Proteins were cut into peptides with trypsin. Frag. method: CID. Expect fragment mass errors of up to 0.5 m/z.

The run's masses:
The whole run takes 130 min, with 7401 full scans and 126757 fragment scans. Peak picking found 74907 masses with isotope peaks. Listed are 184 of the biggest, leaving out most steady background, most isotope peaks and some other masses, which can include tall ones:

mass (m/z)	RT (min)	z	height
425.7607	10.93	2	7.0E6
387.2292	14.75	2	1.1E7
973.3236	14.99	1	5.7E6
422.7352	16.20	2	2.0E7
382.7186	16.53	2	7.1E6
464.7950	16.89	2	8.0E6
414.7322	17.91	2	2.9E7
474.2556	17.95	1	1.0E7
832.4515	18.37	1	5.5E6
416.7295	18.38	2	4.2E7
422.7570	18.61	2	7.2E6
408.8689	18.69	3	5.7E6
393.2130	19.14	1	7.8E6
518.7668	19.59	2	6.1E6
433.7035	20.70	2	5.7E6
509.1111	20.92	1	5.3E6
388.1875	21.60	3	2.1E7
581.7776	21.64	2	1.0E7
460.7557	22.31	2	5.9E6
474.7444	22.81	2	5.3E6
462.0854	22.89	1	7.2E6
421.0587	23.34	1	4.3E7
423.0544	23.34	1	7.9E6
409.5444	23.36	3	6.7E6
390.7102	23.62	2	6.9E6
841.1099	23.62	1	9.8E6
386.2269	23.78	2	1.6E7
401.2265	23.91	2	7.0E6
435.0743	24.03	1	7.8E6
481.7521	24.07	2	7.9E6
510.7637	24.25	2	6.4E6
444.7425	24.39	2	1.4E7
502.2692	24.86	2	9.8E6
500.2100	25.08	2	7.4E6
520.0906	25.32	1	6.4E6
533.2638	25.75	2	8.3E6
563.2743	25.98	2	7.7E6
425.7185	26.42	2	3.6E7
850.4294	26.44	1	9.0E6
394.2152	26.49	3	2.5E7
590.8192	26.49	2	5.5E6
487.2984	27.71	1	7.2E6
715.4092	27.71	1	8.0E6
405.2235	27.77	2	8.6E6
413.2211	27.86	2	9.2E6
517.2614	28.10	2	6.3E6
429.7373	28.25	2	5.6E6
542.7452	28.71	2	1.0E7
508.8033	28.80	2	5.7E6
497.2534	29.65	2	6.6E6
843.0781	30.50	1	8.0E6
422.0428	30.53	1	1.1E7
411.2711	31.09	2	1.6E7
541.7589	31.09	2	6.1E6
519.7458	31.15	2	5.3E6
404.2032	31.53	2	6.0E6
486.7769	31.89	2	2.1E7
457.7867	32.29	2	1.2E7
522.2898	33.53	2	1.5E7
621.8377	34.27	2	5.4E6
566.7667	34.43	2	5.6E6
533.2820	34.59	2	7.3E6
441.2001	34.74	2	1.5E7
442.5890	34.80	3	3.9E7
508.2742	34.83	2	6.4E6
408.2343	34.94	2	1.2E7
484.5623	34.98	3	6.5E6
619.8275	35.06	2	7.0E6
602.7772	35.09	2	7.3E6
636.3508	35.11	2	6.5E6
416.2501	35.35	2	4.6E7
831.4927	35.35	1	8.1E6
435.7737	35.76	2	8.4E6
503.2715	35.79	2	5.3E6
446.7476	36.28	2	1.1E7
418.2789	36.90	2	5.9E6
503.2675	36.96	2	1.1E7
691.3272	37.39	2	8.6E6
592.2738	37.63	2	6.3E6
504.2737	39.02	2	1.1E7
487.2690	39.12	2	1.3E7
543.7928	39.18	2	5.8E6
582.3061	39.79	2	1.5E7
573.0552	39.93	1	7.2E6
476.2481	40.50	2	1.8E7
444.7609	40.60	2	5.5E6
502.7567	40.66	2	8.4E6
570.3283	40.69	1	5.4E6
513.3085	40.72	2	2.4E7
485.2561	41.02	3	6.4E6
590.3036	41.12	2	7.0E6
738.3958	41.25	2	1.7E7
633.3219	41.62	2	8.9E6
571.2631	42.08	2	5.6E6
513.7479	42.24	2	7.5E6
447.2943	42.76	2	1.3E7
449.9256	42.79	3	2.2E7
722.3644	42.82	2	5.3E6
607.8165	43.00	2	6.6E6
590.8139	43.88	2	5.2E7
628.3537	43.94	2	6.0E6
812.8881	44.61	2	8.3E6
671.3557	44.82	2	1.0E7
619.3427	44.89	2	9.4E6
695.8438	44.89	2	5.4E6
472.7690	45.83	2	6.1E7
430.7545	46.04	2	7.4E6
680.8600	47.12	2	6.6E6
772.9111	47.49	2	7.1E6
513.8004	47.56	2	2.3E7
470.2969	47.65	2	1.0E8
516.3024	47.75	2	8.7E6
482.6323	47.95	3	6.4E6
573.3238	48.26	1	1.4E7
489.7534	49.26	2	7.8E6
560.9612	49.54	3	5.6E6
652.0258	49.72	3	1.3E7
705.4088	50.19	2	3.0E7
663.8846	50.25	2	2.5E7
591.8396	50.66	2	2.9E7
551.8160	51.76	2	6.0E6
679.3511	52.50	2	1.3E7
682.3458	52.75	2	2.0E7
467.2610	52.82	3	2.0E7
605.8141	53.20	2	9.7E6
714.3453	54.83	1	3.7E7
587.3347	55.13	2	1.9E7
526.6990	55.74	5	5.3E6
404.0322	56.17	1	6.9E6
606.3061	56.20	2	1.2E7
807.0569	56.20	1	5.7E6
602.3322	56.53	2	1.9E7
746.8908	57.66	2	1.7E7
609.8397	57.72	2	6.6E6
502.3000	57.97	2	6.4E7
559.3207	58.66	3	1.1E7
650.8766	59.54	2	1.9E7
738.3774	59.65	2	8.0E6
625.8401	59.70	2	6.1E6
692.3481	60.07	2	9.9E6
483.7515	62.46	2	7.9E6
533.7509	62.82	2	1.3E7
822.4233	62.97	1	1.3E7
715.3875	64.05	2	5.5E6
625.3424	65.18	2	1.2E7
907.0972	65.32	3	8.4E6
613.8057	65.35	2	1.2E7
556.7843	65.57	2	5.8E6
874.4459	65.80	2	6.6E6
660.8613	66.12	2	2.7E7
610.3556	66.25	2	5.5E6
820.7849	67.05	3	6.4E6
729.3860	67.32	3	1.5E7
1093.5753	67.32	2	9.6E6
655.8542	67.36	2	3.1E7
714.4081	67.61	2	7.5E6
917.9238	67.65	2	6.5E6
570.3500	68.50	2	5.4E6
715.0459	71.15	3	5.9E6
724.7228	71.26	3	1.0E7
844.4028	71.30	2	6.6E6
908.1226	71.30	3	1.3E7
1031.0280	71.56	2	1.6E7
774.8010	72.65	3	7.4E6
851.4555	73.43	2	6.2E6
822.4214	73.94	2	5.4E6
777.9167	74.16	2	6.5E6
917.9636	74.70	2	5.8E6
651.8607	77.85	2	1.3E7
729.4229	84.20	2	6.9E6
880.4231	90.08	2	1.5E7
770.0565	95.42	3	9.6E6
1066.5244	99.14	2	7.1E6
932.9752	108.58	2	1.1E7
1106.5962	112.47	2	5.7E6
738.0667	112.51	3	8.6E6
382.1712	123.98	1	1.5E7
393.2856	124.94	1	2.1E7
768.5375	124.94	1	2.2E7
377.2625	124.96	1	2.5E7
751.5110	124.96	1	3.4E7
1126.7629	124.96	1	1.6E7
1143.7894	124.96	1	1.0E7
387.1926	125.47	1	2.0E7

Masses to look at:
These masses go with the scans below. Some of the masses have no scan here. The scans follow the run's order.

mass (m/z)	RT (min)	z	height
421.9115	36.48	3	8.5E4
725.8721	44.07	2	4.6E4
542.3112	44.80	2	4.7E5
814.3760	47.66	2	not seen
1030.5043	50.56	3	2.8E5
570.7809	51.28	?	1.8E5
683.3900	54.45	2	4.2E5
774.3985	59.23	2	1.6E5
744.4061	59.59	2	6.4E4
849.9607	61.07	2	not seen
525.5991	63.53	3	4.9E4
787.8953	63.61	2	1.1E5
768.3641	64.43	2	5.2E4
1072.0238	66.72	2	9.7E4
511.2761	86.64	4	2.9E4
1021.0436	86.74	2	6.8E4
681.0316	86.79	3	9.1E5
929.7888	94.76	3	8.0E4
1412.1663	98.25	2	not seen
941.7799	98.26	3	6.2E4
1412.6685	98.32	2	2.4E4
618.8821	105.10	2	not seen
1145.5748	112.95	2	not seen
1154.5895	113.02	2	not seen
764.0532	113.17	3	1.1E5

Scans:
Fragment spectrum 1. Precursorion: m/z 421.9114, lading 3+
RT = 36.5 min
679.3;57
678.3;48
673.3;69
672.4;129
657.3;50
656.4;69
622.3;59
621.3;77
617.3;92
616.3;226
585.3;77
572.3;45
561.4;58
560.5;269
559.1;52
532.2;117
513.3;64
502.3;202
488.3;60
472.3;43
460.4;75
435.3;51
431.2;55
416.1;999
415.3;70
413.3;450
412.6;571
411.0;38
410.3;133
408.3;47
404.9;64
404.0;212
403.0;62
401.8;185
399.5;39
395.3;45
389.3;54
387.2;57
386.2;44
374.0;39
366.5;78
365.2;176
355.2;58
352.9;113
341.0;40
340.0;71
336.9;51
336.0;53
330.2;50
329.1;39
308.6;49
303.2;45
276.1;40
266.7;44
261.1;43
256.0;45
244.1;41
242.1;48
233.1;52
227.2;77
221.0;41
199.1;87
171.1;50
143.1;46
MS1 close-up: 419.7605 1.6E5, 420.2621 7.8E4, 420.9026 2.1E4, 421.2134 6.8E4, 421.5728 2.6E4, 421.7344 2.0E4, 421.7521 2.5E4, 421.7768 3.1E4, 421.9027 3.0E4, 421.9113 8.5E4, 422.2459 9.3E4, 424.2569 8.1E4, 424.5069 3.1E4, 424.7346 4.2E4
Explained peaks:
261.1	b2
303.2	y2
389.3	b3
413.3	y3-H2O
416.1	precursor-H2O+++
431.2	y3
502.3	y8++
532.2	y4
585.3	b5
679.3	y5
Shortlist:
1. FLKPVFTQQR: confident

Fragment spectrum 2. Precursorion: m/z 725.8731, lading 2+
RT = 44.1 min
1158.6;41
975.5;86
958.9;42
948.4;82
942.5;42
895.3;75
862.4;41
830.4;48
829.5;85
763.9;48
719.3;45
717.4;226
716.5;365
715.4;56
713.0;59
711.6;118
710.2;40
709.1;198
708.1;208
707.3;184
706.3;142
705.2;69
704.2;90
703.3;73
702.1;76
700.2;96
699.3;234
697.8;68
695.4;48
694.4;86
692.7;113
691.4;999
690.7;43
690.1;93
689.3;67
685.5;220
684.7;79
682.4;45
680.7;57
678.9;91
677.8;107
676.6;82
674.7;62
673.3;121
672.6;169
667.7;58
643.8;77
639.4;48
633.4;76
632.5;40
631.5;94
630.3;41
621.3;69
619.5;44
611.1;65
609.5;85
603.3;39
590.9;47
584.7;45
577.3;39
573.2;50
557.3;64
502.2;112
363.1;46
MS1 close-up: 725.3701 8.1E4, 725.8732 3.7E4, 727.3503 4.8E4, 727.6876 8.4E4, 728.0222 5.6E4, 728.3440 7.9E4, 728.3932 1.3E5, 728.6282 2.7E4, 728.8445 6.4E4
Explained peaks:
502.2	y6
603.3	b6-H2O
621.3	b6
631.5	y7
632.5	y7 isotope
716.5	precursor-H2O++
829.5	y9
830.4	y9 isotope
942.5	y10
948.4	b9
Shortlist:
1. YESGALVVEGAAAGR as its M+1 isotope: possible

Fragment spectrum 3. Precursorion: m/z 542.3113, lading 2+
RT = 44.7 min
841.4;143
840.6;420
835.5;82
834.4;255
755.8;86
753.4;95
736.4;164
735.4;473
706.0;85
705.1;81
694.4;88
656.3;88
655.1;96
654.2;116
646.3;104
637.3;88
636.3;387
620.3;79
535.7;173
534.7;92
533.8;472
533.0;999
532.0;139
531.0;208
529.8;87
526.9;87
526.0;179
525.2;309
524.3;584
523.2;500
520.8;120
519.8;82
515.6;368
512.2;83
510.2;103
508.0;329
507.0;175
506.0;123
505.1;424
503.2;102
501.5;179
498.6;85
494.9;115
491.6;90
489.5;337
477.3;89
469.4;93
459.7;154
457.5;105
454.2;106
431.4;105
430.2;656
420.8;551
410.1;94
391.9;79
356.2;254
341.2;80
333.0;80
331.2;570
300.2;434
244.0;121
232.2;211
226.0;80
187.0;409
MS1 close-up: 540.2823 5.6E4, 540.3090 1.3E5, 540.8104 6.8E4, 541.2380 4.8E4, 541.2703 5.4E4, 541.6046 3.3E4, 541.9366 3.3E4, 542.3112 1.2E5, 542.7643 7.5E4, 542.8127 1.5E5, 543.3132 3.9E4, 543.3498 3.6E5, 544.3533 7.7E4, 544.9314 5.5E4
Explained peaks:
226.0	b2-H2O
232.2	y2
244.0	b2
331.2	y3
341.2	b3
410.1	b4-H2O
420.8	y8++
430.2	y4
431.4	y4 isotope
523.2	b5-H2O
533.0	precursor-H2O++
636.3	b6-H2O
654.2	b6
735.4	b7-H2O
753.4	b7
834.4	b8-H2O
840.6	y8
841.4	y8 isotope
Shortlist:
1. ENPSILVVGR: confident

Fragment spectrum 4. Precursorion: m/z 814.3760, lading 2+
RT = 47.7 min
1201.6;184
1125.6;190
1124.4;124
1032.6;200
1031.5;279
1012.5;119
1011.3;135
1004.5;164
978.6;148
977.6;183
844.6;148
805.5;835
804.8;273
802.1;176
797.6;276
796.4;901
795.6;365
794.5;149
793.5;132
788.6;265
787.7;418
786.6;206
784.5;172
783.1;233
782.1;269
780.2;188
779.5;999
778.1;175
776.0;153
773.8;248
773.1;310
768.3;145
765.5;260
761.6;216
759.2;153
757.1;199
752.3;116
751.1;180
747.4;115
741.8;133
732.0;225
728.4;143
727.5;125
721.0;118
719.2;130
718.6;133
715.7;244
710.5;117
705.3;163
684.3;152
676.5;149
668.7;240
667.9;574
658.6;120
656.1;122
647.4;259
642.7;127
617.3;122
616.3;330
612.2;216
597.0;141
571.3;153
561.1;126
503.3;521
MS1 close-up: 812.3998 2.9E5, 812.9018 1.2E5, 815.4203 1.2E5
Explained peaks:
503.3	y4
616.3	y5
617.3	y5 isotope
667.9	y12++
804.8	precursor-H2O++
844.6	y7
1004.5	y8
1011.3	b9
1124.4	b10
Shortlist:
1. YETGGDC[+57.0215]EVITNLR as its M+1 isotope: confident

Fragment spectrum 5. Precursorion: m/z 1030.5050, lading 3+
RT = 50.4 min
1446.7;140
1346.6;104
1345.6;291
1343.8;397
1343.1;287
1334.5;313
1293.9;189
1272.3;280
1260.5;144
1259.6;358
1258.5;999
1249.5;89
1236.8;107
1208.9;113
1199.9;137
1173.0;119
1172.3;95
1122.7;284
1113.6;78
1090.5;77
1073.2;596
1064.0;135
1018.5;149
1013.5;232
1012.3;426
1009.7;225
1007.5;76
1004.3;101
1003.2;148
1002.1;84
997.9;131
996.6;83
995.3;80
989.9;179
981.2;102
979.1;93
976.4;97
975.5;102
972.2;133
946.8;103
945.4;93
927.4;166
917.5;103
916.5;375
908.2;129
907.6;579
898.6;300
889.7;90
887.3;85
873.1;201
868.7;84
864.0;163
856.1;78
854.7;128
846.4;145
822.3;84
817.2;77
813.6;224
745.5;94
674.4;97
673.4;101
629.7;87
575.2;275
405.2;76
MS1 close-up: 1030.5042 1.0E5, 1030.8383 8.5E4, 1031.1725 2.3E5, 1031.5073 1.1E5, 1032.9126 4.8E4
Explained peaks:
405.2	y3
575.2	y5
673.4	y13++
813.6	b16-H2O++
822.3	b16++
846.4	y8
864.0	b17-H2O++
873.1	b17++
907.6	b18-H2O++
916.5	b18++
927.4	b10-H2O
945.4	b10
975.5	y9
1064.0	y20-H2O++
1073.2	y20++
1090.5	y10
1122.7	y21++ or b22++
1172.3	y22++
1173.0	b23++
1236.8	y23++
1258.5	y12
1259.6	y12 isotope
1272.3	y24++
1293.9	b26++
1343.1	b27++
1345.6	y13
1346.6	y13 isotope
1446.7	y14
Shortlist:
1. SATSTVAEVVPQKDTETSPADETAVAVEEK: confident

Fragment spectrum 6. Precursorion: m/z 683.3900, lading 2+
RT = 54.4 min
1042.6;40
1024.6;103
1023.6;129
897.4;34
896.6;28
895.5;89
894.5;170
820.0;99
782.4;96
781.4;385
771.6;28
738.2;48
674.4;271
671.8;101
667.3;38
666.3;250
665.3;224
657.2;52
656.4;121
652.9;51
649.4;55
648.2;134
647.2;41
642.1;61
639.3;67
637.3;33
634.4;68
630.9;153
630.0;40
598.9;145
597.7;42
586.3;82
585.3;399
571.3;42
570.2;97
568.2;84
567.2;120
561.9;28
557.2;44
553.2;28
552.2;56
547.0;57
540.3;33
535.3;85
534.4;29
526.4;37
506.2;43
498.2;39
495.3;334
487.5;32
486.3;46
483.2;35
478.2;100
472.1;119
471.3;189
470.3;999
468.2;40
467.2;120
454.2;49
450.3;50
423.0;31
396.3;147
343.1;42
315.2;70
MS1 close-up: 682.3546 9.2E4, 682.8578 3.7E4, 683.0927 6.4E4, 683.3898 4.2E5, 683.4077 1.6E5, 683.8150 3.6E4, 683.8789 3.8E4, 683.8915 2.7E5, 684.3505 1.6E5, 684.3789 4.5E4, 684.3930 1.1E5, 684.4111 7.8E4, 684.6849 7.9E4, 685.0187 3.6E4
Explained peaks:
315.2	a4
343.1	b4
454.2	b5-H2O
470.3	y4
471.3	y4 isotope
561.9	y10++
567.2	b6-H2O or y5-H2O
585.3	y5 or b6
656.4	a7
665.3	y6-NH3
666.3	b7-H2O
667.3	b7-H2O isotope
674.4	precursor-H2O++
781.4	y7
782.4	y7 isotope
894.5	y8
895.5	y8 isotope
1023.6	y9
1024.6	y9 isotope
Shortlist:
1. VSGVEIVPDPVVR: confident

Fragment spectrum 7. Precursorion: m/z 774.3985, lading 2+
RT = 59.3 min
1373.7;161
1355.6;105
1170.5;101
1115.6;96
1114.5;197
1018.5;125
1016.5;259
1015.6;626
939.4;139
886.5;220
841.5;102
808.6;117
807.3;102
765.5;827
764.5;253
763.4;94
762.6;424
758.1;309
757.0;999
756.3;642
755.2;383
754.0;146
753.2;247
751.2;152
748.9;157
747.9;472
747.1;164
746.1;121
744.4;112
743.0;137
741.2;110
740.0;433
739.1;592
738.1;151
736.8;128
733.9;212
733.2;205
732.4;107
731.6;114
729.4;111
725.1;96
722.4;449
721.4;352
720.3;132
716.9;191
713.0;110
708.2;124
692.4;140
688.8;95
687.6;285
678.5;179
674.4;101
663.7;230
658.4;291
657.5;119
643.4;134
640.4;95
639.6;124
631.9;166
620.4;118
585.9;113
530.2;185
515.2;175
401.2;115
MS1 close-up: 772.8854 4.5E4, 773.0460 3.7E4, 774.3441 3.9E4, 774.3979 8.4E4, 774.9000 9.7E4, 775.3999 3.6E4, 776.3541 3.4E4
Explained peaks:
401.2	y3
515.2	b6-H2O
530.2	y4
658.4	y5
687.6	y12++
765.5	precursor-H2O++
886.5	y7
1015.6	y8
1016.5	y8 isotope
1018.5	b10
1114.5	y9
1115.6	y9 isotope
1373.7	y12
Shortlist:
1. SSTGTVEEVQELIR: confident

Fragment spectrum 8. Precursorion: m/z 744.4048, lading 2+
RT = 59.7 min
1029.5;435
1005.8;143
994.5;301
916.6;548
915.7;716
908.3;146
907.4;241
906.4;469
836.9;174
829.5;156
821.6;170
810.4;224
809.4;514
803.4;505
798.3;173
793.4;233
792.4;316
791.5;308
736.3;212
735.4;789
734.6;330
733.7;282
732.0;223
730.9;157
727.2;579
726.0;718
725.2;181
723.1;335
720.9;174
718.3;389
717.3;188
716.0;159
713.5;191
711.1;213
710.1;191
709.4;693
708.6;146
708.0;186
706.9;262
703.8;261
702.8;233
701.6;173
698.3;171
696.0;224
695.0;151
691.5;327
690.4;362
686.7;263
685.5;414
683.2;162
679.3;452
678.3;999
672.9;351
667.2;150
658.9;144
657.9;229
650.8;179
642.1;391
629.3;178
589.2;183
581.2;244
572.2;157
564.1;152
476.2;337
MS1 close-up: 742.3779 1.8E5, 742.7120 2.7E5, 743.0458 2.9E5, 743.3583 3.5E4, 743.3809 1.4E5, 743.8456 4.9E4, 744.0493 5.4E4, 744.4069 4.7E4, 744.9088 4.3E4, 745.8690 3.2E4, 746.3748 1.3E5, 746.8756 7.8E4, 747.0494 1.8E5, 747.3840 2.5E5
Explained peaks:
476.2	y4
572.2	b5
589.2	y5
685.5	b6
690.4	y6
735.4	precursor-H2O++
803.4	y7
916.6	y8
994.5	b9-H2O
Shortlist:
1. IDQSQILTLDSVR: probable

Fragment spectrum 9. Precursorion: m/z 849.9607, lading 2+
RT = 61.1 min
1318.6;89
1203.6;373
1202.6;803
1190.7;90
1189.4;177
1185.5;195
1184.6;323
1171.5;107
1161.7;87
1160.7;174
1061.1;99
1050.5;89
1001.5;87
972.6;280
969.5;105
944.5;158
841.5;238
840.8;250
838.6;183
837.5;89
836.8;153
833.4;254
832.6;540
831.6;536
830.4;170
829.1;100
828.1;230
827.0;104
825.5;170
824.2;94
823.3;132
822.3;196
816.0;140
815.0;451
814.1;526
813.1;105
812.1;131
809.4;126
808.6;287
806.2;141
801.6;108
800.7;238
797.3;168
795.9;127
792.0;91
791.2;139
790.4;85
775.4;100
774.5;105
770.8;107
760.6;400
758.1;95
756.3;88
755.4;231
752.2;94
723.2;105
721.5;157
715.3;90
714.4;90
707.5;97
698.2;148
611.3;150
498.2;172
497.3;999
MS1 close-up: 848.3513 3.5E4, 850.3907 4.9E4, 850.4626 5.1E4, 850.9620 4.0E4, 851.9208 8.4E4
Explained peaks:
497.3	y4
498.2	y4 isotope
611.3	y5
698.2	y6
755.4	y7
756.3	y7 isotope
944.5	b9
969.5	y9
1001.5	b10
1184.6	b12-H2O
1185.5	b12-H2O isotope
1189.4	y11
1202.6	b12
1203.6	b12 isotope
Shortlist:
1. IVALLGYDVGSNPPQR: probable

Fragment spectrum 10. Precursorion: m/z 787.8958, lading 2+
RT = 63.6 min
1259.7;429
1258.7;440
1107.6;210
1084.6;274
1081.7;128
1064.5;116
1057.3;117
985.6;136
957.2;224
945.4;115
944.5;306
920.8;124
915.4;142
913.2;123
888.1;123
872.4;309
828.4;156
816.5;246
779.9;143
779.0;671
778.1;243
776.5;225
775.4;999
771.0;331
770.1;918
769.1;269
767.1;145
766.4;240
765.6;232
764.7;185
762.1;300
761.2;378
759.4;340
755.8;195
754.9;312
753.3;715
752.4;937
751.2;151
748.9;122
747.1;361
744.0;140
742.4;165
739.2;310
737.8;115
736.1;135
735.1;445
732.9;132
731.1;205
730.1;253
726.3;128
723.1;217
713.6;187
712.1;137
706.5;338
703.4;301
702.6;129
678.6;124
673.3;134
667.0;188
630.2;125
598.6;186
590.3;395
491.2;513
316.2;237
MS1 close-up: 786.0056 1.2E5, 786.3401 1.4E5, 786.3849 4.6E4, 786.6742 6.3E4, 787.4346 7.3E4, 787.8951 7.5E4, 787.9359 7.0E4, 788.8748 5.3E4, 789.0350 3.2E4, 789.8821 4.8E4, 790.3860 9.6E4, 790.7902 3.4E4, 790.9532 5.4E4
Explained peaks:
491.2	y4
590.3	y5
667.0	y11++
703.4	y6
742.4	b6-NH3
759.4	b6
779.0	precursor-H2O++
816.5	y7
872.4	b7
944.5	y8
945.4	y8 isotope
985.6	b8
1084.6	b9
Shortlist:
1. LEDC[+57.0215]IQLLVDSNR: confident

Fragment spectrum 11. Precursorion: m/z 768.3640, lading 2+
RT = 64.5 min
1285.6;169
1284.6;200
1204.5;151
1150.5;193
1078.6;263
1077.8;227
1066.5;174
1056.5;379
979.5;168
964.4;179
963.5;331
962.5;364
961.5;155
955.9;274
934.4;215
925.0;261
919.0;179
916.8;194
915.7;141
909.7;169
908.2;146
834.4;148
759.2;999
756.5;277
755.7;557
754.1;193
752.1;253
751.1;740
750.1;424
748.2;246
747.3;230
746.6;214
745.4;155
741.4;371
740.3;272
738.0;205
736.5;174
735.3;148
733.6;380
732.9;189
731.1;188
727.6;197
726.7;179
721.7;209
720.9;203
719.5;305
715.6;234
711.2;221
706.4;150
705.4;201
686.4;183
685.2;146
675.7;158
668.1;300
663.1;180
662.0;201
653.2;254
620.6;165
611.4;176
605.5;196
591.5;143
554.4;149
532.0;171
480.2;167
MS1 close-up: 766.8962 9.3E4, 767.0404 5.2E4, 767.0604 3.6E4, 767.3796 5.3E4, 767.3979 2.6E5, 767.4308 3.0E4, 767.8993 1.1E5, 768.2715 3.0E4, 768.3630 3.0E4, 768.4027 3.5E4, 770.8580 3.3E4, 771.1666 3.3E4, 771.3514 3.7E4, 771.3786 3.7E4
Explained peaks:
480.2	y4
686.4	b6
759.2	precursor-H2O++
979.5	y8
1056.5	b9
1066.5	y9
Shortlist:
1. [+42.0106]-ADQLSEEQIGEFK: probable

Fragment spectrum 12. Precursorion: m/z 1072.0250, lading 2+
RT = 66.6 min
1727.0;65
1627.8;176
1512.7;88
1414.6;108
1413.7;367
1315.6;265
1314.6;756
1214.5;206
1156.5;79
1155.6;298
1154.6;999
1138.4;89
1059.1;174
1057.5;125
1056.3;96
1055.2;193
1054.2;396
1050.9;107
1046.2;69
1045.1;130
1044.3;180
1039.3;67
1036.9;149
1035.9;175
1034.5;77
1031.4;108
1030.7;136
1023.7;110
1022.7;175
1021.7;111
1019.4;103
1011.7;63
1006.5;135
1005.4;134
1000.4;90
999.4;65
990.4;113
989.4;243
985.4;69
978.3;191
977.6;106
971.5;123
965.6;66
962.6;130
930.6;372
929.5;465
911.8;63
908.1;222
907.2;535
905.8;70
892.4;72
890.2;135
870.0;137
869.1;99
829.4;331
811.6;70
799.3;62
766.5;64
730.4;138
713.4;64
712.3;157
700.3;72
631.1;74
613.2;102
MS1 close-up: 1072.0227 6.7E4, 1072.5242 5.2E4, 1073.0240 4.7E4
Explained peaks:
613.2	b6-H2O
631.1	b6
712.3	b7-H2O
713.4	b7-H2O isotope
730.4	b7
829.4	b8
929.5	y9
971.5	b9-H2O
989.4	b9
990.4	b9 isotope
1000.4	y10
1057.5	y11
1154.6	y12
1155.6	y12 isotope
1214.5	b12
1314.6	y13
1315.6	y13 isotope
1413.7	y14
1414.6	y14 isotope
1512.7	y15
1627.8	y16
1727.0	y17
Shortlist:
1. EMGVVDVVC[+57.0215]PGAPETAAEALK: probable

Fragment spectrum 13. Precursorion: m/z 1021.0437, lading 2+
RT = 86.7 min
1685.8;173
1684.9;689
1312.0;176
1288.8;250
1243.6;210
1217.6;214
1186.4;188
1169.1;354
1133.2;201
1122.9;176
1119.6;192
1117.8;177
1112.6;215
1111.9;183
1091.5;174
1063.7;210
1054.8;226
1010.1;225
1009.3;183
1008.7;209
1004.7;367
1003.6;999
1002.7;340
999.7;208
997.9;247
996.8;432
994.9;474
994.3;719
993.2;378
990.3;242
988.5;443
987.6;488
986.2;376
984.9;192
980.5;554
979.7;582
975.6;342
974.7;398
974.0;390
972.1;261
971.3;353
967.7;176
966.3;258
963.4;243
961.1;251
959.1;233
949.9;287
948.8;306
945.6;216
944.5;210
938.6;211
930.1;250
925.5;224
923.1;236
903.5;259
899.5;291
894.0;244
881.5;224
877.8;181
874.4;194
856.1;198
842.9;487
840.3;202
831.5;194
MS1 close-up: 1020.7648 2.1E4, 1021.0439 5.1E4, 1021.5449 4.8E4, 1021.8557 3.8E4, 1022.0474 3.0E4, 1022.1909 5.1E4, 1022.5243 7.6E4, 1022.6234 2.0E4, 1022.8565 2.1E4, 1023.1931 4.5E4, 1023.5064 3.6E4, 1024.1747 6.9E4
Explained peaks:
842.9	y16++
874.4	y8
899.5	y17++
925.5	b9
987.6	y9
1217.6	y11
1288.8	y12
1684.9	y16
1685.8	y16 isotope
Shortlist:
1. DKIPAEVATEIETAVADLR: probable

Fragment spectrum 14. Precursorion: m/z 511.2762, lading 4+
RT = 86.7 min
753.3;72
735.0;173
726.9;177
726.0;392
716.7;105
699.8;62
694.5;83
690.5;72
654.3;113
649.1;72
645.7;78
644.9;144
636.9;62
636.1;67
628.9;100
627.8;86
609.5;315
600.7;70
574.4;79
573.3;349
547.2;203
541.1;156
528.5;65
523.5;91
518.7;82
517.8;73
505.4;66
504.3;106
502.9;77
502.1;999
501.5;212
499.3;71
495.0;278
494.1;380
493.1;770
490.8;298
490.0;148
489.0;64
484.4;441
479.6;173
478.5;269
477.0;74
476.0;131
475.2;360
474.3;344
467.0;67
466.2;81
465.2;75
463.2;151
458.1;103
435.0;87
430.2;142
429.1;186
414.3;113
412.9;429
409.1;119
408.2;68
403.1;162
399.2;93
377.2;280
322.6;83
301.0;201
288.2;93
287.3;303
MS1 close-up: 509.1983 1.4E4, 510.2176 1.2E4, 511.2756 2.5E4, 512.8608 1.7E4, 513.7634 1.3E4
Explained peaks:
287.3	y5++
377.2	b7++
403.1	y3
412.9	b8++
463.2	b9++
474.3	y4
573.3	y5
574.4	y5 isotope
609.5	y11++
644.9	y12++
649.1	b12++
654.3	b6
694.5	y13++
726.0	b14-H2O++
735.0	b14++
753.3	b7
Shortlist:
1. DKIPAEVATEIETAVADLR as its M+1 isotope: confident

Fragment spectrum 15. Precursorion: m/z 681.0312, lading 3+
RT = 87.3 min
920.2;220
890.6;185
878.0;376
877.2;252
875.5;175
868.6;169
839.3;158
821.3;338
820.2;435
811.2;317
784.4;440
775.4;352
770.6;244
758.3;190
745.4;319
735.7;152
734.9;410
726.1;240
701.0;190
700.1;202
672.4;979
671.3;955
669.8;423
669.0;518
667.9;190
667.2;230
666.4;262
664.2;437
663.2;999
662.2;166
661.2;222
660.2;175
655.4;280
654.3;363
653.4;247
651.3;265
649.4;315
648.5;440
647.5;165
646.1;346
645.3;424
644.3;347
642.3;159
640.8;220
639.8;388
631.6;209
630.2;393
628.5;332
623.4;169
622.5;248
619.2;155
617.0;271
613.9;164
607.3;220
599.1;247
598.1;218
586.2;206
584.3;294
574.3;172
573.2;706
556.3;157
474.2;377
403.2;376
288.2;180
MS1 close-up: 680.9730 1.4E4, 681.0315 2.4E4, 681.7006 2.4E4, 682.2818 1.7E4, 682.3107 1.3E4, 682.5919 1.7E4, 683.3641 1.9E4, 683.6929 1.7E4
Explained peaks:
288.2	y2
403.2	y3
474.2	y4
556.3	y5-NH3
573.2	y5
574.3	y5 isotope
584.3	b11++
644.3	y6
645.3	y12++
654.3	b6
734.9	b14++
745.4	y7
784.4	b15++
820.2	b16++
868.6	b17-H2O++
Shortlist:
1. DKIPAEVATEIETAVADLR: confident

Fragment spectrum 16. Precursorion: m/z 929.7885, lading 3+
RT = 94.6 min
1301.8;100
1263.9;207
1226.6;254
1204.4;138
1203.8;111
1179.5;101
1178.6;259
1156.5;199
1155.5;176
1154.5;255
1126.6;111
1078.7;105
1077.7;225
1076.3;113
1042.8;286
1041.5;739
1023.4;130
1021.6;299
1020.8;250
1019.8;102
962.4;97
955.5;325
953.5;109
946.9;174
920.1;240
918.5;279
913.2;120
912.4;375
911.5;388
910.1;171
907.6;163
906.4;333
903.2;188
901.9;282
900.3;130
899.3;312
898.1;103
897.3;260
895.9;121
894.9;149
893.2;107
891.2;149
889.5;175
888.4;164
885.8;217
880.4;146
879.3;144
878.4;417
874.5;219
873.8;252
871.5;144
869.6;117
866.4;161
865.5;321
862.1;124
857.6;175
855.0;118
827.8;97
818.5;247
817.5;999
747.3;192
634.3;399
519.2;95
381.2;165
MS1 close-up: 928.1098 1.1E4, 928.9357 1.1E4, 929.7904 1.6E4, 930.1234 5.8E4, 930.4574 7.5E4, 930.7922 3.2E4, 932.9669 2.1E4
Explained peaks:
381.2	b4
519.2	y5
634.3	y6
747.3	y7
817.5	b15++
878.4	y8
879.3	y8 isotope
888.4	b9-H2O
906.4	b9
955.5	b17++
1041.5	y9
1077.7	b19++
1154.5	y10
1156.5	b11
1178.6	b21++
Shortlist:
1. PAVLPSNNLSYSENFLYMLDSLGDK: confident

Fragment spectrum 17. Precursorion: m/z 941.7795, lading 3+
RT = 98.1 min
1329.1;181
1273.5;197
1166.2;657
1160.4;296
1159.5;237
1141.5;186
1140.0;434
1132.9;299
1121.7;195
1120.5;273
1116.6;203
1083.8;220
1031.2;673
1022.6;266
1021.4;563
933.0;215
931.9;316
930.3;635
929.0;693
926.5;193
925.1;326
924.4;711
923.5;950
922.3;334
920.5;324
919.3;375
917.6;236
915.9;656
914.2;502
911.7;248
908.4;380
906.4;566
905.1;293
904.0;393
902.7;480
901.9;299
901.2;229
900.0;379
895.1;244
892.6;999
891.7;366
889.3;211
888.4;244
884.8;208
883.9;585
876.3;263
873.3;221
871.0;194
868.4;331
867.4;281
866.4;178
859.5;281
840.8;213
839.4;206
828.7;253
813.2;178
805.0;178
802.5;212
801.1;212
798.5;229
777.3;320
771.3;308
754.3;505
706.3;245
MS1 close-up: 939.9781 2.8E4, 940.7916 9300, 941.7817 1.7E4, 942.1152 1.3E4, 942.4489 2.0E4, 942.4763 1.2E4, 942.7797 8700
Explained peaks:
706.3	y6
771.3	b6
777.3	y7
868.4	y16++
901.9	b16++
911.7	y17++
1021.4	y9
1022.6	y9 isotope
1120.5	y10
1121.7	y10 isotope
1132.9	b20++
1141.5	b10-H2O
1159.5	b10 or b21-H2O++
1166.2	y21++
Shortlist:
1. ESLYFMETSALESTNVEDAFAEVLK: probable

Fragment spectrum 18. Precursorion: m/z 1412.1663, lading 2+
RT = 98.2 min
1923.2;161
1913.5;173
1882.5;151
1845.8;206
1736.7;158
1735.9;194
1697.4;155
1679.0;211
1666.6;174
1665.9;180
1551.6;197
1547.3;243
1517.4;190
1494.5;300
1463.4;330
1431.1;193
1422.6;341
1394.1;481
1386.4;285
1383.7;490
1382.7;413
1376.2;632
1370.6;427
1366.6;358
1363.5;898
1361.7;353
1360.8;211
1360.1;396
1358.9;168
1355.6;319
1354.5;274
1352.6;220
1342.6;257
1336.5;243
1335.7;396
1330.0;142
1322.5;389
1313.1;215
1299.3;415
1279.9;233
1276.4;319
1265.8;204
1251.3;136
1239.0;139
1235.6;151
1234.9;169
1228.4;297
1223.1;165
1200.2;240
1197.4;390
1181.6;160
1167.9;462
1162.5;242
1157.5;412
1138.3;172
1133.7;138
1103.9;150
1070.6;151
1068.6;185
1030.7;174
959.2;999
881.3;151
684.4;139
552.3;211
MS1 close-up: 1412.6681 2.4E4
Explained peaks:
1070.6	b9-H2O
1335.7	y12
1336.5	y12 isotope
1422.6	y13
1551.6	y14
1735.9	y16
Shortlist:
1. ESLYFMETSALESTNVEDAFAEVLK: possible

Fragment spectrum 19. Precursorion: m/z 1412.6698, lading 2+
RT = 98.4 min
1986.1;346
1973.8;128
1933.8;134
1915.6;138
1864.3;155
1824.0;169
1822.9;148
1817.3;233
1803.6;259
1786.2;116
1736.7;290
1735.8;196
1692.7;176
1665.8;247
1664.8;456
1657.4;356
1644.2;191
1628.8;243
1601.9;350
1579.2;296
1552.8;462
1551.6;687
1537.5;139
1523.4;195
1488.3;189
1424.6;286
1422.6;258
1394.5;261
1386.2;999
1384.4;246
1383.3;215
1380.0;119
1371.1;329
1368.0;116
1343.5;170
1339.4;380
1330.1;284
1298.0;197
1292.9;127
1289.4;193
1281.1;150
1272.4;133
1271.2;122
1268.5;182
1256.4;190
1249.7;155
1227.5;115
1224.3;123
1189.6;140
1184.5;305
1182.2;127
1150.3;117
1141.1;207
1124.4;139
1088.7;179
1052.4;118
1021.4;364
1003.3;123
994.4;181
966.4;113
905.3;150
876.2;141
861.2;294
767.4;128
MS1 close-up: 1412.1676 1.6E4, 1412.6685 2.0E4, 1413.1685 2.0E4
Explained peaks:
1021.4	y9
1272.4	b11
1422.6	y13
1551.6	y14
1552.8	y14 isotope
1664.8	y15
1665.8	y15 isotope
1735.8	y16
1822.9	y17
1824.0	y17 isotope
Shortlist:
1. ESLYFMETSALESTNVEDAFAEVLK as its M+1 isotope: probable

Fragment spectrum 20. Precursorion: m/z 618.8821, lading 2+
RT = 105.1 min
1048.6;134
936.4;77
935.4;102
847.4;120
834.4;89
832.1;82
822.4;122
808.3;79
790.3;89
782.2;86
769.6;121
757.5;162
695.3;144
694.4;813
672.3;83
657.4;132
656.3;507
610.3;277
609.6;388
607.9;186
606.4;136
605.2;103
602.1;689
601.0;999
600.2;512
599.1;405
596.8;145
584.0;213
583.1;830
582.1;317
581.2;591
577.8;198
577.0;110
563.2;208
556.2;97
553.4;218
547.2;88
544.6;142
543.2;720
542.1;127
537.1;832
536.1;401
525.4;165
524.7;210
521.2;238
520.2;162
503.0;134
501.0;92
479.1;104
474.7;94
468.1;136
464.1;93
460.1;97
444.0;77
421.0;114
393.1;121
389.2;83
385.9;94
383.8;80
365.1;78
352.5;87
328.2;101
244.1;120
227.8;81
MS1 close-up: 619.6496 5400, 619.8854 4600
Explained peaks:
468.1	b5
543.2	y6
563.2	b6-H2O
581.2	b6
609.6	precursor-H2O++
656.3	y7
657.4	y7 isotope
694.4	b7
695.3	b7 isotope
769.6	y8
822.4	b9
935.4	b10
936.4	b10 isotope
1048.6	b11
Shortlist:
1. PATPTIIGALLGL: confident

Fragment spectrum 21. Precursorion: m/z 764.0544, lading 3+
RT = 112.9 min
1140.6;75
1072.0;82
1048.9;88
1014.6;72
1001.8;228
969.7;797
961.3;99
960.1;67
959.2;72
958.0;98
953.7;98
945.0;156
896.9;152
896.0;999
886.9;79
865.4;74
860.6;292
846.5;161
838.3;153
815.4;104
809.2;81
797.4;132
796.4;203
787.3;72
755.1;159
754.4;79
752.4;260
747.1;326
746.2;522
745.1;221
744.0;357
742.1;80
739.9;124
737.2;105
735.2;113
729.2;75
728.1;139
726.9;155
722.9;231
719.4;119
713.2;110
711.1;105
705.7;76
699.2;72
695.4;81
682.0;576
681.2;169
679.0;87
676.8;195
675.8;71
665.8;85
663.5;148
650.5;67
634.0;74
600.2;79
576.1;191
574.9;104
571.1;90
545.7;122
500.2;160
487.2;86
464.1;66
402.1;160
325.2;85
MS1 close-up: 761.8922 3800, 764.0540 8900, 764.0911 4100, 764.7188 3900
Explained peaks:
402.1	y3
500.2	b5
571.1	b6
699.2	b7
722.9	y14++
796.4	y15++
815.4	y7
846.5	b8
860.6	y16++
886.9	y17-H2O++
896.0	y17++
945.0	b19++
969.7	y18++
1001.8	b20++
Shortlist:
1. [-17.0265]-QVAAFAQFGSDLDAATQALLNR: probable

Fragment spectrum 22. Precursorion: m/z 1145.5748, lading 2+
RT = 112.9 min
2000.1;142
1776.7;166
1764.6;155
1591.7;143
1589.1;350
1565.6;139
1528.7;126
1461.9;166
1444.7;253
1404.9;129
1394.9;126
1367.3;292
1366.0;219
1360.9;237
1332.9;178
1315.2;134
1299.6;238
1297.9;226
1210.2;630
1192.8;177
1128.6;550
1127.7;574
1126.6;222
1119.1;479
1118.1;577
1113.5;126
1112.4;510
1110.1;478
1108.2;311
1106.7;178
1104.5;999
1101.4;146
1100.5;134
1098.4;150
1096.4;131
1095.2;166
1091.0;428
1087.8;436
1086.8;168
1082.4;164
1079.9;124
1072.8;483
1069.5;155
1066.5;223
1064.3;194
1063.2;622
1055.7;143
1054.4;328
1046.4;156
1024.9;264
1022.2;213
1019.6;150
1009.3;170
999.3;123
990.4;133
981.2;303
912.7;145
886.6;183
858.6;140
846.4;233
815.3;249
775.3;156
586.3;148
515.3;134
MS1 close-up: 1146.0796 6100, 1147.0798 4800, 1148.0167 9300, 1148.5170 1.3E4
Explained peaks:
515.3	y4
586.3	y5
815.3	y7
846.4	b8
886.6	y8
990.4	b10
1072.8	y10
1444.7	y14
1591.7	y15
Shortlist:
1. [-17.0265]-QVAAFAQFGSDLDAATQALLNR: probable

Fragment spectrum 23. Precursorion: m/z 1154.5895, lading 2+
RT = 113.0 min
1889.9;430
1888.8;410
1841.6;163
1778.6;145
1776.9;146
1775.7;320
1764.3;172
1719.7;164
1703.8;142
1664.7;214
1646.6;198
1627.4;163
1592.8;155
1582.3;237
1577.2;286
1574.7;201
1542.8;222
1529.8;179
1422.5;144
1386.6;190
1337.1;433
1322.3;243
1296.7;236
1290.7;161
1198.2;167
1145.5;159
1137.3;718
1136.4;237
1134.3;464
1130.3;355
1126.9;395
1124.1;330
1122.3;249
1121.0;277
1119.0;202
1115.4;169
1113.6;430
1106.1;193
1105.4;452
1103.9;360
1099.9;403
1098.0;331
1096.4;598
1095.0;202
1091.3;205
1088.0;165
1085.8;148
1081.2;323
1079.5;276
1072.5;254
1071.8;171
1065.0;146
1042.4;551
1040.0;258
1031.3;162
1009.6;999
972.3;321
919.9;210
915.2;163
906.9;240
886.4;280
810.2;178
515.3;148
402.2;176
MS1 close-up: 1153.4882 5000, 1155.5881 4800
Explained peaks:
402.2	y3
515.3	y4
886.4	y8
1072.5	y10
1122.3	b11
1574.7	y15-NH3
1703.8	b17-H2O
1719.7	y16
Shortlist:
1. QVAAFAQFGSDLDAATQALLNR as its M+1 isotope: possible
2. EVAAFAQFGSDLDAATQALLNR: unlikely
More than one peptide fits the precursor and some of the fragments.

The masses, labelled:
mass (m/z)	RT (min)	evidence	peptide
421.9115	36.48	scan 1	FLKPVFTQQR
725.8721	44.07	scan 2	YESGALVVEGAAAGR as its M+1 isotope (only a guess)
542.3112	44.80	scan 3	ENPSILVVGR
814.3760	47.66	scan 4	YETGGDC[+57.0215]EVITNLR as its M+1 isotope
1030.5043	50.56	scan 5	SATSTVAEVVPQKDTETSPADETAVAVEEK
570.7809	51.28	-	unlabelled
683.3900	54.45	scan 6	VSGVEIVPDPVVR
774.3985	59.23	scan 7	SSTGTVEEVQELIR
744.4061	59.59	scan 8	IDQSQILTLDSVR
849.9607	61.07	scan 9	IVALLGYDVGSNPPQR
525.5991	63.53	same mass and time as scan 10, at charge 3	LEDC[+57.0215]IQLLVDSNR
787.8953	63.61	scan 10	LEDC[+57.0215]IQLLVDSNR
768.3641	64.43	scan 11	[+42.0106]-ADQLSEEQIGEFK
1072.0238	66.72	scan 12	EMGVVDVVC[+57.0215]PGAPETAAEALK
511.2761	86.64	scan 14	DKIPAEVATEIETAVADLR as its M+1 isotope
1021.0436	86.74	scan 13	DKIPAEVATEIETAVADLR
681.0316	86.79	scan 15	DKIPAEVATEIETAVADLR
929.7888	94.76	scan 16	PAVLPSNNLSYSENFLYMLDSLGDK
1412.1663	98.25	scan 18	ESLYFMETSALESTNVEDAFAEVLK (uncertain)
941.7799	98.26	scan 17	ESLYFMETSALESTNVEDAFAEVLK
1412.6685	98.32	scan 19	ESLYFMETSALESTNVEDAFAEVLK as its M+1 isotope
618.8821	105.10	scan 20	PATPTIIGALLGL
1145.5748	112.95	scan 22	[-17.0265]-QVAAFAQFGSDLDAATQALLNR
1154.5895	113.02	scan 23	QVAAFAQFGSDLDAATQALLNR as its M+1 isotope (uncertain)
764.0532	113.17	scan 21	[-17.0265]-QVAAFAQFGSDLDAATQALLNR